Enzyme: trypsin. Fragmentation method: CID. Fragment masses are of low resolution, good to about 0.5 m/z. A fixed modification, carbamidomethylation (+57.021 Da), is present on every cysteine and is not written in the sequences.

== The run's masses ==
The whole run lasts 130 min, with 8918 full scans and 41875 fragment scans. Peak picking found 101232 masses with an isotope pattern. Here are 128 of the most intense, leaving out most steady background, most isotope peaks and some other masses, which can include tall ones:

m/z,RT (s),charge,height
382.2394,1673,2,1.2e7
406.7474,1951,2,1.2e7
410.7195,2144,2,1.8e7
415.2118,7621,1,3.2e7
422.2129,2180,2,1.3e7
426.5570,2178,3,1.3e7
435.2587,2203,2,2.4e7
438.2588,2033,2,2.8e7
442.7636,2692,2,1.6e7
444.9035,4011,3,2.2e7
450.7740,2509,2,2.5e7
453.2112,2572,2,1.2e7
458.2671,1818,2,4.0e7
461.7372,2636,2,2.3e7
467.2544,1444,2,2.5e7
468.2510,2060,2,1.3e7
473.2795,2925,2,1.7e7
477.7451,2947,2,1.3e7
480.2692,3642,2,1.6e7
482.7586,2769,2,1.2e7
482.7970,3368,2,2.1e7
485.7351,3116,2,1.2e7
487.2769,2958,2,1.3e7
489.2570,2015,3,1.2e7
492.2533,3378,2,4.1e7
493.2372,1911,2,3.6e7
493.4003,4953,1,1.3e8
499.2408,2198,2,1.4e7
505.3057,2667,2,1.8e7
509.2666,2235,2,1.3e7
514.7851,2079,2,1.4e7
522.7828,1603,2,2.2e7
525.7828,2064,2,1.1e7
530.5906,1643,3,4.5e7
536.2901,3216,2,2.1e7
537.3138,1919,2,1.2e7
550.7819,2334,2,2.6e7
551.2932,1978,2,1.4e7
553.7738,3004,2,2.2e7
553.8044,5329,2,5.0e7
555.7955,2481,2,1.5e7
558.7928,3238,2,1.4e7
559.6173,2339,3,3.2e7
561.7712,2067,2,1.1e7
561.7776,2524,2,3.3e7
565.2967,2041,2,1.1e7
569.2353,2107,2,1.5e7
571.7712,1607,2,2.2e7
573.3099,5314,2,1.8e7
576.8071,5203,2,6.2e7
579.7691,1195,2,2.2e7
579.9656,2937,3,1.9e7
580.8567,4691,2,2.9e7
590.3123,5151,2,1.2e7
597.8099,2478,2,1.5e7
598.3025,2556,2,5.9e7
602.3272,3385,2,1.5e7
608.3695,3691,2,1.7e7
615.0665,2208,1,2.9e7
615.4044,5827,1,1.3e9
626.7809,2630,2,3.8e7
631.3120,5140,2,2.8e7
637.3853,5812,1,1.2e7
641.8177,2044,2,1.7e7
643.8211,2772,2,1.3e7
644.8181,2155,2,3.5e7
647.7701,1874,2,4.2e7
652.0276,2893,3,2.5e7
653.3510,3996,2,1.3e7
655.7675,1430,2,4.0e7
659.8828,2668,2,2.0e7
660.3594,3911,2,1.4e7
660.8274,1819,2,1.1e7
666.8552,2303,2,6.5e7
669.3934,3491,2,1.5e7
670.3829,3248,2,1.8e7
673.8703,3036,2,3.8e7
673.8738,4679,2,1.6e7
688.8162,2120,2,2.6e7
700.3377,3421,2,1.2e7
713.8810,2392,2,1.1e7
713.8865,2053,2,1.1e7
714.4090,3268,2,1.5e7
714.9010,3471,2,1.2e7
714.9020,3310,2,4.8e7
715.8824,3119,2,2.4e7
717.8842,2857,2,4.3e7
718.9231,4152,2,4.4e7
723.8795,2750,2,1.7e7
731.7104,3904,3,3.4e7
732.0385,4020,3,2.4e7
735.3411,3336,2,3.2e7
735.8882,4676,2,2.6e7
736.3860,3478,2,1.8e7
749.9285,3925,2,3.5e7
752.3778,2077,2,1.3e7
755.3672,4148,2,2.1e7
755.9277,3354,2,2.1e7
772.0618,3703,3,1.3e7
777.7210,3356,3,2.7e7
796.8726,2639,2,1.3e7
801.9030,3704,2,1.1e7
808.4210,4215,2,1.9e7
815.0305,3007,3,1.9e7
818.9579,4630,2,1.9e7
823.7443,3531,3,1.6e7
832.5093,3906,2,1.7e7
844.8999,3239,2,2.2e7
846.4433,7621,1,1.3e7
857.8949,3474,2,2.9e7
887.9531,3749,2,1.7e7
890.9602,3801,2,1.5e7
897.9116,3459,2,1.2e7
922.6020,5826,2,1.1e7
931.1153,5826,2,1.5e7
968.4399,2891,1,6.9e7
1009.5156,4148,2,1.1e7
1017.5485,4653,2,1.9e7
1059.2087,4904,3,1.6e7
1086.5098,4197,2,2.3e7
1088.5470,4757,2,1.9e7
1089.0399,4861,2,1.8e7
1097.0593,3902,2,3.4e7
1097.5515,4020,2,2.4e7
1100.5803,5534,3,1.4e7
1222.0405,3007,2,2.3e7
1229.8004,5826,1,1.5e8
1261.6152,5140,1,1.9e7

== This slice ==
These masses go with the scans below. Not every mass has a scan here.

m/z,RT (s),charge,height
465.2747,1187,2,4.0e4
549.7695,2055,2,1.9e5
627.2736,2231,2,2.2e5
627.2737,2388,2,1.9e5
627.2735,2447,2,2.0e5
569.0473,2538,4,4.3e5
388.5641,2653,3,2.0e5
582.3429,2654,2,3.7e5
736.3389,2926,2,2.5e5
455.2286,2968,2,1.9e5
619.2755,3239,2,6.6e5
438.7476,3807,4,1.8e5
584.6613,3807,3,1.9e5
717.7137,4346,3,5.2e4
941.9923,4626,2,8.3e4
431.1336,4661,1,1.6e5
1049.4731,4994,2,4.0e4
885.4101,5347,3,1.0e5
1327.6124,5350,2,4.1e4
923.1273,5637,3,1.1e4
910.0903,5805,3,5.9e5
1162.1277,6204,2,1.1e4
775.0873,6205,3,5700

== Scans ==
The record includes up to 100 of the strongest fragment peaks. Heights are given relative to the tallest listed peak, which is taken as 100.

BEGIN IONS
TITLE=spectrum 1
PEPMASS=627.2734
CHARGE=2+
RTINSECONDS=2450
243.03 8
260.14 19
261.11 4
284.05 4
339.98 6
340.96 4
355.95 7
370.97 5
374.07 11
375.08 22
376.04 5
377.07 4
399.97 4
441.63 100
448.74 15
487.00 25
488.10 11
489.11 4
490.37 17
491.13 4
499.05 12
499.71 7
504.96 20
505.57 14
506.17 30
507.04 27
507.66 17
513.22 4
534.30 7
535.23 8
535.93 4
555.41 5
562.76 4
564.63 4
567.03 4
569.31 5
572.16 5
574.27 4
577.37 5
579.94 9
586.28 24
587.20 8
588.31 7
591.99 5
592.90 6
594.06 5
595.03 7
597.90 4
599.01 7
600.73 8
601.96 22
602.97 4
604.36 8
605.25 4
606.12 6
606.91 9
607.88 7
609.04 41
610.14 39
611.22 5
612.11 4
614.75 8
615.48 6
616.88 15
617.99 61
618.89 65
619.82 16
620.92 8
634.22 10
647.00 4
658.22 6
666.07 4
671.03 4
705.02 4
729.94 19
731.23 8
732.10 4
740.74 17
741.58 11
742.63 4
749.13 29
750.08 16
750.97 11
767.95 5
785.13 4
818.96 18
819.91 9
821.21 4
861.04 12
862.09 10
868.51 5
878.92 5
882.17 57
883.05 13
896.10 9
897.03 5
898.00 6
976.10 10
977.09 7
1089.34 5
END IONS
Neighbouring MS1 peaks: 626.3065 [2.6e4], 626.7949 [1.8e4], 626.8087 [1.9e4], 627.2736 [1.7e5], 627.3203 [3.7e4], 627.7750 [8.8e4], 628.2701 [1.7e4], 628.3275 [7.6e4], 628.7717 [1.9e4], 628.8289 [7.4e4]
ID: EDLM(+15.99)DQMDLK [firm]
Peak assignments:
260.14	y2
375.08	y3
506.17	y4
634.22	y5
749.13	y6
896.10	y7
448.74	y7^2
504.96	b4
243.03	y2-17
339.98	b3-18
487.00	b4-18
601.96	b5-18
861.04	b7-18
976.10	b8-18
1089.34	b9-18
617.99	prec-18^2
376.04	y3 iso1
488.10	b4-18 iso1
602.97	b5-18 iso1
750.08	y6 iso1
897.03	y7 iso1

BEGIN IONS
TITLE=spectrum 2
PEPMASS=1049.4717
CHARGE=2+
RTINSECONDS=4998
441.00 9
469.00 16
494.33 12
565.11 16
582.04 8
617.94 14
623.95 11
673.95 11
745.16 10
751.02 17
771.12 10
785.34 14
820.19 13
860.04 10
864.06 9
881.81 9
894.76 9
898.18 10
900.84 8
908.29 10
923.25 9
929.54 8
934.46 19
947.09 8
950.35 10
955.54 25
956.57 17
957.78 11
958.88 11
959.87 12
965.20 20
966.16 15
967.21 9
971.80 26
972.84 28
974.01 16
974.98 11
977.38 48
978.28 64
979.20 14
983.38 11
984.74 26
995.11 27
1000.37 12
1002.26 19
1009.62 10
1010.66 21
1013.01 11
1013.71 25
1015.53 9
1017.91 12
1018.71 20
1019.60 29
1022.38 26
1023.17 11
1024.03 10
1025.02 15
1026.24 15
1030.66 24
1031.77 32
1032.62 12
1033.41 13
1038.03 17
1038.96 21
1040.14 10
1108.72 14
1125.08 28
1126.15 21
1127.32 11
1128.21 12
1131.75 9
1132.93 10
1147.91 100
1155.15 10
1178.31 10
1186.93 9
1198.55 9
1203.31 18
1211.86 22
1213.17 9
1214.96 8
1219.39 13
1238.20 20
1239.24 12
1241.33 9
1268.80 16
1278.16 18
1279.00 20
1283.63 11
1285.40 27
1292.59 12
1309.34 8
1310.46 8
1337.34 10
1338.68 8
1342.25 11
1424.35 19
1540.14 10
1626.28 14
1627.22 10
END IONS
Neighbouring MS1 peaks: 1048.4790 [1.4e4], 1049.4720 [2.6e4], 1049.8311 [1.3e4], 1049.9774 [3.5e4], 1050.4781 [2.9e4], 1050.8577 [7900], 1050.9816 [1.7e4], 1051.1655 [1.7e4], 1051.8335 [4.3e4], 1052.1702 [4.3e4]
ID: WDVASDDALCTLQEAFEK [good]
Peak assignments:
751.02	y6
864.06	y7
965.20	y8
1125.08	y9
1238.20	y10
1309.34	y11
1424.35	y12
1626.28	y14
673.95	b6
860.04	b8
771.12	b7-18
966.16	y8 iso1
1126.15	y9 iso1
1239.24	y10 iso1
1310.46	y11 iso1
1627.22	y14 iso1

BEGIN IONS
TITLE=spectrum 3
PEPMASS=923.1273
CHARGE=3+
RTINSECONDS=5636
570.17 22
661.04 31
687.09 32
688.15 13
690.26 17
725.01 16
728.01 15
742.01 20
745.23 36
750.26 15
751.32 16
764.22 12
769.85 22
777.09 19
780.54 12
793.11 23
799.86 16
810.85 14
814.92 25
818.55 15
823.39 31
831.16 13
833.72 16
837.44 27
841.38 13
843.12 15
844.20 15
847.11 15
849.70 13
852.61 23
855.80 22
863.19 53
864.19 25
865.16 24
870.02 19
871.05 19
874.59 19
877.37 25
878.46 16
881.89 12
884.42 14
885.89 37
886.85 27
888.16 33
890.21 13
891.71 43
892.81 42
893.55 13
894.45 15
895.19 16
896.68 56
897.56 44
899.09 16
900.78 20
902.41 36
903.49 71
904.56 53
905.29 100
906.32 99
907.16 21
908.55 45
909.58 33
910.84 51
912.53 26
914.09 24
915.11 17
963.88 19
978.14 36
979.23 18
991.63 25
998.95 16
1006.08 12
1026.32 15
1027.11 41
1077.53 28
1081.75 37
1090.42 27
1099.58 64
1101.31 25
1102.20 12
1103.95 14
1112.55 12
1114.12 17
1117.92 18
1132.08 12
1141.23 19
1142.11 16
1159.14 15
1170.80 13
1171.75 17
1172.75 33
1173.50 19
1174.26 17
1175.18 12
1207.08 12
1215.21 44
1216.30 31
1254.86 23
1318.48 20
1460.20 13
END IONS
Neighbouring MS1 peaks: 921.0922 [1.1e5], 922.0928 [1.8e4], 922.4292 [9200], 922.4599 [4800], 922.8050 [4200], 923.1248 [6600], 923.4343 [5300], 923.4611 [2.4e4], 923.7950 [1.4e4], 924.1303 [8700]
ID: FGVDVAGPNAVSTPFTTQDPPVFYQL [fair]
Peak assignments:
570.17	y4
863.19	y7
978.14	y8
1027.11	b11
1114.12	b12
1215.21	b13
780.54	b16^2
831.16	b17^2
895.19	b18^2
1099.58	b22^2
1172.75	b23^2
1318.48	b25^2
864.19	y7 iso1
979.23	y8 iso1
1216.30	b13 iso1

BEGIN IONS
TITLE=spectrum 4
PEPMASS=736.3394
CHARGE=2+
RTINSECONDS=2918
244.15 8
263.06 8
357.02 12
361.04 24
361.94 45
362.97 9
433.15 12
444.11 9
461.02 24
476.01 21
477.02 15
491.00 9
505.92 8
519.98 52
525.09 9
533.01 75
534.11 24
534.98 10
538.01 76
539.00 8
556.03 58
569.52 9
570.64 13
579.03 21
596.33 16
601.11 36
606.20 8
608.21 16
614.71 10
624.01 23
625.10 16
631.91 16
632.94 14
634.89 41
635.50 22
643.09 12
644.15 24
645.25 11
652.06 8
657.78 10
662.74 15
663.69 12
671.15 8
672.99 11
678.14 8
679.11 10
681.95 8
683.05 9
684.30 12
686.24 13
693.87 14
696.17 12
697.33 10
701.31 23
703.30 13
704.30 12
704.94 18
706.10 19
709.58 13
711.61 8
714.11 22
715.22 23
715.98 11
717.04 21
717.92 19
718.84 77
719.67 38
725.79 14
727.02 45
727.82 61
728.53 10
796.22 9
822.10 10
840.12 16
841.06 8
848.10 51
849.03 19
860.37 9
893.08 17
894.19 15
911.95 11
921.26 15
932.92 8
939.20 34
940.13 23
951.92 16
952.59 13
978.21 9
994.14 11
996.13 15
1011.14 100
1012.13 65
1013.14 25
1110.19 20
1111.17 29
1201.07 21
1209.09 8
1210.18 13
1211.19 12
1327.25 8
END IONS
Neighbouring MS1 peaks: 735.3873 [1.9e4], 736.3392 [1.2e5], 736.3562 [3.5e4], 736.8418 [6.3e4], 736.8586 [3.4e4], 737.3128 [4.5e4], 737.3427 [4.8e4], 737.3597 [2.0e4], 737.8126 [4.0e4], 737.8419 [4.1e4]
ID: FDVVYDTVGDGER [firm]
Peak assignments:
361.04	y3
476.01	y4
533.01	y5
631.91	y6
848.10	y8
1011.14	y9
505.92	y9^2
1110.19	y10
556.03	y10^2
662.74	y12^2
263.06	b2
361.94	b3
461.02	b4
624.01	b5
840.12	b7
939.20	b8
996.13	b9
1111.17	b10
606.20	b5-18
822.10	b7-18
921.26	b8-18
978.21	b9-18
727.02	prec-18^2
362.97	b3 iso1
534.11	y5 iso1
841.06	b7 iso1
849.03	y8 iso1
940.13	b8 iso1
1012.13	y9 iso1

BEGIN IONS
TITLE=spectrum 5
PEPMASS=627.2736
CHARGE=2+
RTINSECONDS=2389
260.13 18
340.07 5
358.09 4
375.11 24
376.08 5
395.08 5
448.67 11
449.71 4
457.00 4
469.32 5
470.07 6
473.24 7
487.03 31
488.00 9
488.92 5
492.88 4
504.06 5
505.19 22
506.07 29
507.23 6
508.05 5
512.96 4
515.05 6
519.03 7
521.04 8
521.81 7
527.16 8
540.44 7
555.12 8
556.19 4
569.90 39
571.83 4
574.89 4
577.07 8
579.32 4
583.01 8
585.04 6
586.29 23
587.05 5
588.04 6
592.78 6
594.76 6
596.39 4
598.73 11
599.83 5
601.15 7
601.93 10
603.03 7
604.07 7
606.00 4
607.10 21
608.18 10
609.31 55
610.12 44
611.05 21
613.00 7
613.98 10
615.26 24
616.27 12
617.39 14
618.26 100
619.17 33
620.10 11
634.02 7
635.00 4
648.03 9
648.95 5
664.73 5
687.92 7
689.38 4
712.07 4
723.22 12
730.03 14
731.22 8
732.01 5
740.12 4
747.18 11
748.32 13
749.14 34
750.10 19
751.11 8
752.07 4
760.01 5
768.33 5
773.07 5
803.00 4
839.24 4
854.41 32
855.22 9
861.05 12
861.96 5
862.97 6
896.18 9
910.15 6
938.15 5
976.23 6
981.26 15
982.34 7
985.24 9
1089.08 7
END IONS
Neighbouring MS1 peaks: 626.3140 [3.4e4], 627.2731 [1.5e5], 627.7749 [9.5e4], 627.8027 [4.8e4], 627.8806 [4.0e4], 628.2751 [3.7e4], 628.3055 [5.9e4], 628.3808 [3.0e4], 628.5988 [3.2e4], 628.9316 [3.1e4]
The same precursor as scan 1. Shared peaks include that scan's b4, y2, y3, y4, y6, y7 and y7^2.
ID: EDLM(+15.99)DQMDLK [firm]
Peak assignments:
260.13	y2
375.11	y3
506.07	y4
749.14	y6
896.18	y7
448.67	y7^2
505.19	b4
748.32	b6
340.07	b3-18
487.03	b4-18
730.03	b6-18
976.23	b8-18
618.26	prec-18^2
376.08	y3 iso1
488.00	b4-18 iso1
507.23	y4 iso1
750.10	y6 iso1

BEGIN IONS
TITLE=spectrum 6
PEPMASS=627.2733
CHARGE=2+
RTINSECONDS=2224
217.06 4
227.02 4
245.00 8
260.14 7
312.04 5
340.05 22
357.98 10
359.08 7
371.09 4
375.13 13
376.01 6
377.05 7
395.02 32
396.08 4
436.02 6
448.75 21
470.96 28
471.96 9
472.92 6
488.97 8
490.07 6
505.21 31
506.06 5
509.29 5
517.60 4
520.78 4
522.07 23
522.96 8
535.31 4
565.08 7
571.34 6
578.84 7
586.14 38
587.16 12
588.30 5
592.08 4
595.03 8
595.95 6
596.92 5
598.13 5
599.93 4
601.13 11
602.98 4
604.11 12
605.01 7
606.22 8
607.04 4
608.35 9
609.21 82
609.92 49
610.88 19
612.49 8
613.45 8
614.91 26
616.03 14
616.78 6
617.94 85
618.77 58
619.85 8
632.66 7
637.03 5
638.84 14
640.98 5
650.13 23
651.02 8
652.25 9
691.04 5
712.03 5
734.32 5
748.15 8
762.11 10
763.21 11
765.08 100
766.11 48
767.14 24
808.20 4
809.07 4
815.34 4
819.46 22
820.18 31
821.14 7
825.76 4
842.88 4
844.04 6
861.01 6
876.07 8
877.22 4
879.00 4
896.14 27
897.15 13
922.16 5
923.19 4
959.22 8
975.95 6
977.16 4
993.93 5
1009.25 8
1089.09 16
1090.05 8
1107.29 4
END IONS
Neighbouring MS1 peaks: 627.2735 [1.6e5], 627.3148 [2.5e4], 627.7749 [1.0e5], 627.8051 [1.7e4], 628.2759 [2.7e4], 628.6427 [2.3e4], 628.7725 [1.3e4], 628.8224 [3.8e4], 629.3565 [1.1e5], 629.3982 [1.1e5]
The same precursor as scan 1, but 4 min earlier. A modification may sit on another residue here, which would move the fragments between the two sites. Recurring here: scan 1's y2, y3, y7 and y7^2.
ID: EDLMDQM(+15.99)DLK [firm]
Peak assignments:
260.14	y2
375.13	y3
522.07	y4
650.13	y5
765.08	y6
896.14	y7
448.75	y7^2
1009.25	y8
505.21	y8^2
245.00	b2
357.98	b3
488.97	b4
604.11	b5
748.15	y6-17
227.02	b2-18
340.05	b3-18
470.96	b4-18
586.14	b5-18
217.06	a2
617.94	prec-18^2
471.96	b4-18 iso1
522.96	y4 iso1
587.16	b5-18 iso1
651.02	y5 iso1
766.11	y6 iso1
897.15	y7 iso1

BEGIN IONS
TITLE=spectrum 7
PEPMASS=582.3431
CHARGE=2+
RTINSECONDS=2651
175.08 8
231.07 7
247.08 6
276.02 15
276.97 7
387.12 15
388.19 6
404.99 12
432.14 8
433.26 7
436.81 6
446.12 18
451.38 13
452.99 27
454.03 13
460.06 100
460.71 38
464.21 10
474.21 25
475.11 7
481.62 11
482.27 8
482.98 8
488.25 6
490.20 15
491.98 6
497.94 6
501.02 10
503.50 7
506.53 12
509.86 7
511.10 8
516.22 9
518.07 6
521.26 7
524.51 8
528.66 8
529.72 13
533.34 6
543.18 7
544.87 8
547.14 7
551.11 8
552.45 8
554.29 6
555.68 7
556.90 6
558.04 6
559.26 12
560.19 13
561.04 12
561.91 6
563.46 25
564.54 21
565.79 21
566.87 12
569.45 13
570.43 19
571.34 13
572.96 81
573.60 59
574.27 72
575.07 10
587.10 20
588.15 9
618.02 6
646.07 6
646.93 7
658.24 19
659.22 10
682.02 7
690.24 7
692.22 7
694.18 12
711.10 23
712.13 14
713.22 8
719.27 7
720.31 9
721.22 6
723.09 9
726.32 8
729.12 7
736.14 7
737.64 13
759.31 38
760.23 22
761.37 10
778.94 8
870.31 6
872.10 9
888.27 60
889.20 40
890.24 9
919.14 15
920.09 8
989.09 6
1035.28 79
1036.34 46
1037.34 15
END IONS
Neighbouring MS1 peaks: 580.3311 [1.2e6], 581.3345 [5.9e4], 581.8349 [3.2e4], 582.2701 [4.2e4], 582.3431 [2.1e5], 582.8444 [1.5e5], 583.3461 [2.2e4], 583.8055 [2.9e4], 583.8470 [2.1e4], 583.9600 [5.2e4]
ID: KFETALSVLR [firm]
Peak assignments:
175.08	y1
387.12	y3
474.21	y4
587.10	y5
658.24	y6
759.31	y7
888.27	y8
1035.28	y9
276.02	b2
404.99	b3
690.24	b6
870.31	y8-18
560.19	b5-17
572.96	prec-18^2
574.27	prec-17^2
475.11	y4 iso1
588.15	y5 iso1
659.22	y6 iso1
889.20	y8 iso1
1036.34	y9 iso1

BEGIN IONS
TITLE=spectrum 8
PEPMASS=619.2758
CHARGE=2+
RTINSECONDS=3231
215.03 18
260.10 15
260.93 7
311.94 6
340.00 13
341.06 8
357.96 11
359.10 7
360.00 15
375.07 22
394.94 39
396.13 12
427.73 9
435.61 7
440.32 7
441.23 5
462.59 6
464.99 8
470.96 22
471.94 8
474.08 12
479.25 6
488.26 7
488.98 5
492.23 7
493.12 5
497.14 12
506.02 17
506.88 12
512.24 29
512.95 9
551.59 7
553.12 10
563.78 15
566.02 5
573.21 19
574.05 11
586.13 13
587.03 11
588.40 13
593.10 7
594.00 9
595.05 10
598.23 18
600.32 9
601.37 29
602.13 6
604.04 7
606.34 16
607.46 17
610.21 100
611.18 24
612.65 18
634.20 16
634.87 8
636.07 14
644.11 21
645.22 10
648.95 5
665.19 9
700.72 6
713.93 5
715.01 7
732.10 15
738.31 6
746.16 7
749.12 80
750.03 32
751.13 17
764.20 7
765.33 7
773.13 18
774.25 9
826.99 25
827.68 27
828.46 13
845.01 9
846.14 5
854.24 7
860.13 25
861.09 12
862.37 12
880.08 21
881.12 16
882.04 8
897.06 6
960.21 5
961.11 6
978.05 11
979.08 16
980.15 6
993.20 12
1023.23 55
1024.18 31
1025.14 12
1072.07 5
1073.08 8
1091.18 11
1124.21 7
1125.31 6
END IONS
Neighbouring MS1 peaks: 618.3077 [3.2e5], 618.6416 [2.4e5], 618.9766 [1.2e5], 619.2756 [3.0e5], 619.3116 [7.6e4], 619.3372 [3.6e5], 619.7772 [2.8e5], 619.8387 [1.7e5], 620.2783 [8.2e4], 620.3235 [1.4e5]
Against scan 6, the neutral mass is about 15.99 Da lighter. Recurring here: scan 6's b3, b5, y2 and y3. Shifted by that mass: that scan's y4 to 506.02, y5 to 634.20, y6 to 749.12, y7 to 880.08, y8 to 993.20.
ID: EDLMDQMDLK [firm]
Peak assignments:
260.10	y2
375.07	y3
506.02	y4
634.20	y5
749.12	y6
880.08	y7
993.20	y8
497.14	y8^2
357.96	b3
604.04	b5
732.10	b6
978.05	b8
1091.18	b9
340.00	b3-18
470.96	b4-18
715.01	b6-17
960.21	b8-18
961.11	b8-17
610.21	prec-18^2
471.94	b4-18 iso1
750.03	y6 iso1

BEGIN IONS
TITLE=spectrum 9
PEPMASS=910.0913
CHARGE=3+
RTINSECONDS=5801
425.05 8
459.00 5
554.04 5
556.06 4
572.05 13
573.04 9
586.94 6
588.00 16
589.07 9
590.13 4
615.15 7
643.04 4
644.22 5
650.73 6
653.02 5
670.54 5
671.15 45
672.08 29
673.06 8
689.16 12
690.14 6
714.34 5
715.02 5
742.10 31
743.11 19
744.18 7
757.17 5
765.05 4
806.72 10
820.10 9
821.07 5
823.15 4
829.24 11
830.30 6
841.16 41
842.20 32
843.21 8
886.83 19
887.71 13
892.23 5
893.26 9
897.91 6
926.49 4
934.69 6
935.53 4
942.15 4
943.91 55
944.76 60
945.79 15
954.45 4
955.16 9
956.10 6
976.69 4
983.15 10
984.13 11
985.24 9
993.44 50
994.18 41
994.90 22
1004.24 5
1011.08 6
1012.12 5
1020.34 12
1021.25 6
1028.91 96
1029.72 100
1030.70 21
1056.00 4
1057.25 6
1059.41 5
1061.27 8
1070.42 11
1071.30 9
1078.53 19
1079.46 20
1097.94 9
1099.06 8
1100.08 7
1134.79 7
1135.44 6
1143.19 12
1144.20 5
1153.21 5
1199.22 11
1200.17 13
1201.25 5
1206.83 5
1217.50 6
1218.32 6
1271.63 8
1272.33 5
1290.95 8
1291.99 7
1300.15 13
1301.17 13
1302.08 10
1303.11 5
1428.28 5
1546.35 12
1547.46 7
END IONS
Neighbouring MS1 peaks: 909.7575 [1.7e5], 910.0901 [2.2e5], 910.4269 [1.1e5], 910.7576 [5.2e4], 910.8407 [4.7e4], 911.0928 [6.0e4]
ID: DDVELVAVNDPFITTDYMTYMFK picked at isotope +1 [good]
Peak assignments:
425.05	y3
588.00	y4
689.16	y5
820.10	y6
983.15	y7
1199.22	y9
829.24	y13^2
886.83	y14^2
943.91	y15^2
993.44	y16^2
1028.91	y17^2
1078.53	y18^2
1134.79	y19^2
459.00	b4
572.05	b5
671.15	b6
742.10	b7
841.16	b8
955.16	b9
1070.42	b19^2
1217.50	b21^2
1290.95	b22^2
554.04	b5-18
823.15	b8-18
1061.27	b19-18^2
690.14	y5 iso1
743.11	b7 iso1
821.07	y6 iso1
956.10	b9 iso1

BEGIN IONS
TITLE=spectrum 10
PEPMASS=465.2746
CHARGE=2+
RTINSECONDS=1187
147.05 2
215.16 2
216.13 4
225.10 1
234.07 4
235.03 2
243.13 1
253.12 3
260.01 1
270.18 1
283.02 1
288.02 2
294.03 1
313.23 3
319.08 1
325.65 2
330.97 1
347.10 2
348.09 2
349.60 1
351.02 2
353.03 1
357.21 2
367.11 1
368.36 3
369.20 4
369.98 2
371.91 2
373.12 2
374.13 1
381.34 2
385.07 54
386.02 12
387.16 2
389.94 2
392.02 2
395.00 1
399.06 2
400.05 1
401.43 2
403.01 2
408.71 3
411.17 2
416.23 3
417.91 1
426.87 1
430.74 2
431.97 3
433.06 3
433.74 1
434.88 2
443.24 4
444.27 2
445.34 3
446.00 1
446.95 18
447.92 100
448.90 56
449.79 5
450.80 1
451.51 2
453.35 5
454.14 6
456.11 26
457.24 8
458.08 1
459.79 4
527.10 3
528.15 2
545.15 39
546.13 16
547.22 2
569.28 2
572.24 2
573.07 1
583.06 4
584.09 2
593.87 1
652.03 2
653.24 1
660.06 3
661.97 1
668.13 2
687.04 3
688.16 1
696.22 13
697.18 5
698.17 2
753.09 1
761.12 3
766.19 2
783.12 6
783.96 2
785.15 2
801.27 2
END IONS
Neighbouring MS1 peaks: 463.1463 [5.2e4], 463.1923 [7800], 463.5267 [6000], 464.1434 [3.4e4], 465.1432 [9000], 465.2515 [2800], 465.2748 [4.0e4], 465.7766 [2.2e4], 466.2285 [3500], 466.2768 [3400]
ID: IRDPTLSK [firm]
Peak assignments:
234.07	y2
447.92	y4
545.15	y5
660.06	y6
385.07	b3
583.06	b5
696.22	b6
527.10	y5-18
253.12	b2-17
766.19	b7-17
456.11	prec-18^2
386.02	b3 iso1
546.13	y5 iso1
584.09	b5 iso1
697.18	b6 iso1

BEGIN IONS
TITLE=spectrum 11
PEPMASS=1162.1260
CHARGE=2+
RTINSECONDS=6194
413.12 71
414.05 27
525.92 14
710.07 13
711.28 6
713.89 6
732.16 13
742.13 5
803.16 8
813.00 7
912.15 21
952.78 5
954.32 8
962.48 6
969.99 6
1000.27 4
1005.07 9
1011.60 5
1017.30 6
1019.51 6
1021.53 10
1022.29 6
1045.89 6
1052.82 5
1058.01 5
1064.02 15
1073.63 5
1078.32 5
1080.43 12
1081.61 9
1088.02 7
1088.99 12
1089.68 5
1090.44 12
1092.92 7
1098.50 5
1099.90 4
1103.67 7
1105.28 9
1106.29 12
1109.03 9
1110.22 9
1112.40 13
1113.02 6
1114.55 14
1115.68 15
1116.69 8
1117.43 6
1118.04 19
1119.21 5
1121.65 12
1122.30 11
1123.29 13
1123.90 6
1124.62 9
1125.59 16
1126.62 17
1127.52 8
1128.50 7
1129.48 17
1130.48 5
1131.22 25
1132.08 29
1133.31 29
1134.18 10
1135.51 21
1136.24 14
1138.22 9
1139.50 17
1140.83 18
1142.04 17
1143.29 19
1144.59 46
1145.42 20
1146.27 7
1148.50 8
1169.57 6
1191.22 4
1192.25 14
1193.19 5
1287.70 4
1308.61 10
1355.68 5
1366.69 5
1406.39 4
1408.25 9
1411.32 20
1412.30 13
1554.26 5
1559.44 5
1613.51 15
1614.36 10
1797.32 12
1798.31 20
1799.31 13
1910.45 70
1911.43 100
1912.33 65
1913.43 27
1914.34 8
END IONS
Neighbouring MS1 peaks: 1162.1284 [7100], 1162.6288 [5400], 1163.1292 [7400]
ID: LLVDDGEAVGYGDPLVAILPPLS [good]
Peak assignments:
413.12	y4
525.92	y5
710.07	y7
1019.51	y10
1411.32	y14
742.13	b7
813.00	b8
912.15	b9
1613.51	b16
414.05	y4 iso1
1412.30	y14 iso1
1614.36	b16 iso1

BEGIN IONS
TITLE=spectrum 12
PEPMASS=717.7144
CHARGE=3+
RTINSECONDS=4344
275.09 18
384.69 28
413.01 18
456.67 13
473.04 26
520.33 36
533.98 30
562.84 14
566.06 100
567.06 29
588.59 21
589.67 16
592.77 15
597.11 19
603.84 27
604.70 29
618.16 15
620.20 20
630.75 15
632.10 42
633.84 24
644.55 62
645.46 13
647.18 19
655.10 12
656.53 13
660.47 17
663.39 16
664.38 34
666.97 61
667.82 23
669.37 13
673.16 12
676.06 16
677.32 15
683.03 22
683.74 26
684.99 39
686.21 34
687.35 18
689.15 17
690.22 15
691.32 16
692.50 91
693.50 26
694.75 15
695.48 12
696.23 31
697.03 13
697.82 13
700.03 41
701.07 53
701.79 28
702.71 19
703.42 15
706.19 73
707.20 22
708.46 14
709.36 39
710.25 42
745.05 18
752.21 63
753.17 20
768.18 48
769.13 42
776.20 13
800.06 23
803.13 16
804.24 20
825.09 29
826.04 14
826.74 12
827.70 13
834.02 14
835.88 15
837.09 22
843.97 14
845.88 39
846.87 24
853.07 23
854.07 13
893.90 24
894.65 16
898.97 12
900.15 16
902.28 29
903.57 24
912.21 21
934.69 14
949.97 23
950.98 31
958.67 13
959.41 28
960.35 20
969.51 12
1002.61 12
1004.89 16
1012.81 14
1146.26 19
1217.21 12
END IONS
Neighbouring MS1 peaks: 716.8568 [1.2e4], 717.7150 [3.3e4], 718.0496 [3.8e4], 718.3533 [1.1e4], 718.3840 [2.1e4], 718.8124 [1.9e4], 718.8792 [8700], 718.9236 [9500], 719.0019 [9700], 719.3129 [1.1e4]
ID: SFILWLHGLGDSGPANEPIK [firm]
Peak assignments:
768.18	y7
696.23	y14^2
845.88	y16^2
562.84	b10^2
692.50	b13^2

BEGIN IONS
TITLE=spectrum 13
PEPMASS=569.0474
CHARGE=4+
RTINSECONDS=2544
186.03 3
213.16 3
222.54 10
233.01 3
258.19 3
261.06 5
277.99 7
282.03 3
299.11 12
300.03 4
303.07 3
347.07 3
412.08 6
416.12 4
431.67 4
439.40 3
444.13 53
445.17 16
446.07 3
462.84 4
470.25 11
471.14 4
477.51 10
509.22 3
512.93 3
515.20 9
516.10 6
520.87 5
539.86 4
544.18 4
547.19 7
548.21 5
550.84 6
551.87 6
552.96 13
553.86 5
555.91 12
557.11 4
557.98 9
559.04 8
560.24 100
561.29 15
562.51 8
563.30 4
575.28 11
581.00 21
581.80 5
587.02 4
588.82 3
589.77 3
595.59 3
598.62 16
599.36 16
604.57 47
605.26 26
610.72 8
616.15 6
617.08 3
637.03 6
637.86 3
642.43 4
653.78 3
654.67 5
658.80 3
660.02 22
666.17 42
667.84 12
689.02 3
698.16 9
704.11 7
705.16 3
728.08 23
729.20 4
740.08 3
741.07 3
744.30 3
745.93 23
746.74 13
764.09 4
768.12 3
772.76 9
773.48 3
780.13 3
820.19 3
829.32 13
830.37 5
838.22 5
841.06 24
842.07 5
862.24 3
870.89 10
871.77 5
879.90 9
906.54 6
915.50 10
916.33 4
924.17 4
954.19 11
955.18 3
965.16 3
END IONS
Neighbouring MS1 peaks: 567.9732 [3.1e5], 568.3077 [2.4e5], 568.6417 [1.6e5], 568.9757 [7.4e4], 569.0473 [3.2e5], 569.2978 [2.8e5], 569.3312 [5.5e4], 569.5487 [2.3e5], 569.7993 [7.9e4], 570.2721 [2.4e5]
ID: YNSPHPTLADHTPILTAPATR [firm]
Peak assignments:
444.13	y4
515.20	y5
470.25	y9^2
604.57	y17^3
666.17	y19^3
667.84	b12^2
772.76	b14^2
879.90	b16^2
915.50	b17^2
870.89	b16-18^2
599.36	b5 or y6-17

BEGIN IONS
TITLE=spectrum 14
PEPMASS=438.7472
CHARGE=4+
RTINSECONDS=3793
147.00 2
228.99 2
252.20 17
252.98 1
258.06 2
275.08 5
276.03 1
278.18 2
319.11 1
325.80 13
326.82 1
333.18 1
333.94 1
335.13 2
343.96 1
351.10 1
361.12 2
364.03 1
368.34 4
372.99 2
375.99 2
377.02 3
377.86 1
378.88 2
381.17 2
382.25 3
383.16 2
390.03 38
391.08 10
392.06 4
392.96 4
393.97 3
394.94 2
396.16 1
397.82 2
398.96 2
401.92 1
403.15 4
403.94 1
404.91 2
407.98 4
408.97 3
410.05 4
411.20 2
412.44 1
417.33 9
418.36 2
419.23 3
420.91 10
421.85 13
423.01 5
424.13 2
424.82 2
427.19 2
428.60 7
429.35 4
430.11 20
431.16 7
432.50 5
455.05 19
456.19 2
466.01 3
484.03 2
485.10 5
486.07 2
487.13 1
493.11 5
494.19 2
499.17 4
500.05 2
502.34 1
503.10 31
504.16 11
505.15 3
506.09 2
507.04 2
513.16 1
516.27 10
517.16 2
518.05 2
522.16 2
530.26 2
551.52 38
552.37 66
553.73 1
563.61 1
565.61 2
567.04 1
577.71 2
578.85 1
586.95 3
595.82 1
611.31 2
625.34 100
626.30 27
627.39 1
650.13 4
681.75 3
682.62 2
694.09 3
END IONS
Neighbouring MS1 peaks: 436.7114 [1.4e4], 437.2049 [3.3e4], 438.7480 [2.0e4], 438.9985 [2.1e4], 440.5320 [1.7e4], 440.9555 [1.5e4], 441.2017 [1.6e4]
ID: LKDVPDHLLAFLDQK [firm]
Peak assignments:
275.08	y2
390.03	y3
503.10	y4
252.20	y4^2
516.27	b9^2
551.52	b10^2
625.34	b11^2
455.05	b12^3
325.80	y5^2 or b6-18^2
417.33	b11^3 or y7^2
391.08	y3 iso1
504.16	y4 iso1

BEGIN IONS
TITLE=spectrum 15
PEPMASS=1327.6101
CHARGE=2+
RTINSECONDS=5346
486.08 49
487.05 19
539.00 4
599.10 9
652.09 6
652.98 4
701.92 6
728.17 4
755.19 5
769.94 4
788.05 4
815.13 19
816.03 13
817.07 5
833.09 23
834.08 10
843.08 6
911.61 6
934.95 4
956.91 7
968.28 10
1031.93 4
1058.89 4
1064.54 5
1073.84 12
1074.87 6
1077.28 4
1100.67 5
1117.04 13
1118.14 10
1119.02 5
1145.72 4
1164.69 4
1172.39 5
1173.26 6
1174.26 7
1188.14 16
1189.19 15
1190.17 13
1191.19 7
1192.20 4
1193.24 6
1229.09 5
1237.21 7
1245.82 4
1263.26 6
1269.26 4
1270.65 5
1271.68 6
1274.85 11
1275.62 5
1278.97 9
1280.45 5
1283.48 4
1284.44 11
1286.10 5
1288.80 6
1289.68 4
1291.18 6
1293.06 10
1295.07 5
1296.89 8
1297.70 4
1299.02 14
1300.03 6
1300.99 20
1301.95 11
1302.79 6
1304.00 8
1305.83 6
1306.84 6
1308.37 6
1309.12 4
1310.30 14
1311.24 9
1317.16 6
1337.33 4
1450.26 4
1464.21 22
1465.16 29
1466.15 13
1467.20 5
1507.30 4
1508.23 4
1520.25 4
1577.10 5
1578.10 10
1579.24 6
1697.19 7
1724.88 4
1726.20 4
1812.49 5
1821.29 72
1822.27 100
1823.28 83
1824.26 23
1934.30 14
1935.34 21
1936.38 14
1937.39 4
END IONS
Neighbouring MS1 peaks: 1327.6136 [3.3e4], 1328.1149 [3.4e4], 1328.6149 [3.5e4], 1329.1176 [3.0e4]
ID: YYETYLPFLFEACNDEIPDVR [firm]
Peak assignments:
486.08	y4
599.10	y5
728.17	y6
843.08	y7
1117.04	y9
1188.14	y10
1317.16	y11
1464.21	y12
1245.82	y20^2
833.09	b6
1077.28	b8
1337.33	b10
539.00	b4-18
701.92	b5-18
815.13	b6-18
1172.39	b9-18
487.05	y4 iso1
834.08	b6 iso1
1118.14	y9 iso1

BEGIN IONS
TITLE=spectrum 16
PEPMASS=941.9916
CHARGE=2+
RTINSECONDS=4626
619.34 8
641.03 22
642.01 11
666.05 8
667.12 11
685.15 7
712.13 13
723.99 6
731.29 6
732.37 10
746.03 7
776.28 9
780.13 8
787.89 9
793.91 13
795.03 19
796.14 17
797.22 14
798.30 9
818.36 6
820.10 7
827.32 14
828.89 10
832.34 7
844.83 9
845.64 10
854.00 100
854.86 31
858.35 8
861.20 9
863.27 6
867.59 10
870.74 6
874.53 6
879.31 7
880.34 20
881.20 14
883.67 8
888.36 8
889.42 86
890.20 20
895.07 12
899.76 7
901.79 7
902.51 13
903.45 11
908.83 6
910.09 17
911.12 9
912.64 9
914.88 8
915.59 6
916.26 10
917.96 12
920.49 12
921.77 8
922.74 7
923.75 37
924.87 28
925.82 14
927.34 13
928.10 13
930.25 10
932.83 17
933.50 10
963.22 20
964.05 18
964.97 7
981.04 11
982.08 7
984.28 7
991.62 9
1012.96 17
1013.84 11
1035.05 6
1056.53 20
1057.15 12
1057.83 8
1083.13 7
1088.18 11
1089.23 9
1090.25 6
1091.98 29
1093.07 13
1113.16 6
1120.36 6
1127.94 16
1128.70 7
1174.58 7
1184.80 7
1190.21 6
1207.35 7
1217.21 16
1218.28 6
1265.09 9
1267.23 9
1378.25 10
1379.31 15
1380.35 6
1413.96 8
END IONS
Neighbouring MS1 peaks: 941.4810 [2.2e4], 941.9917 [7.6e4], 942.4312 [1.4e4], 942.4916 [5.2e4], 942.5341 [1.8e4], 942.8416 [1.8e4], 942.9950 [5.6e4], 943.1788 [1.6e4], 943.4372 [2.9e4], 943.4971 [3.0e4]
ID: LINEPVEGEGNLLSQLAS [fair]
Peak assignments:
731.29	y7
845.64	y8
902.51	y9

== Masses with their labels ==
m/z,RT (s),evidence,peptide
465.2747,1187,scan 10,IRDPTLSK
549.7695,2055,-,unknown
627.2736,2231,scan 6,EDLMDQM(+15.99)DLK
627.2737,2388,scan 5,EDLM(+15.99)DQMDLK
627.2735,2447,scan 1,EDLM(+15.99)DQMDLK
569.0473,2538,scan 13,YNSPHPTLADHTPILTAPATR
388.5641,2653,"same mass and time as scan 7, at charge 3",KFETALSVLR
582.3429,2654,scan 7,KFETALSVLR
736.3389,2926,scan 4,FDVVYDTVGDGER
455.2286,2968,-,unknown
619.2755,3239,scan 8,EDLMDQMDLK
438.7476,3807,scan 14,LKDVPDHLLAFLDQK
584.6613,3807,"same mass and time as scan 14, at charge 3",LKDVPDHLLAFLDQK
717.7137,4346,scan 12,SFILWLHGLGDSGPANEPIK
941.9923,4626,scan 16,LINEPVEGEGNLLSQLAS (uncertain)
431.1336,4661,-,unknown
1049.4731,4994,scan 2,WDVASDDALCTLQEAFEK
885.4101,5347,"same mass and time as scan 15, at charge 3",YYETYLPFLFEACNDEIPDVR
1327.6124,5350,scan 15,YYETYLPFLFEACNDEIPDVR
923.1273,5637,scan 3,FGVDVAGPNAVSTPFTTQDPPVFYQL (uncertain)
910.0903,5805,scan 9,DDVELVAVNDPFITTDYMTYMFK picked at isotope +1
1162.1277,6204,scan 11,LLVDDGEAVGYGDPLVAILPPLS
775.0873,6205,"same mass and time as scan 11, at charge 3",LLVDDGEAVGYGDPLVAILPPLS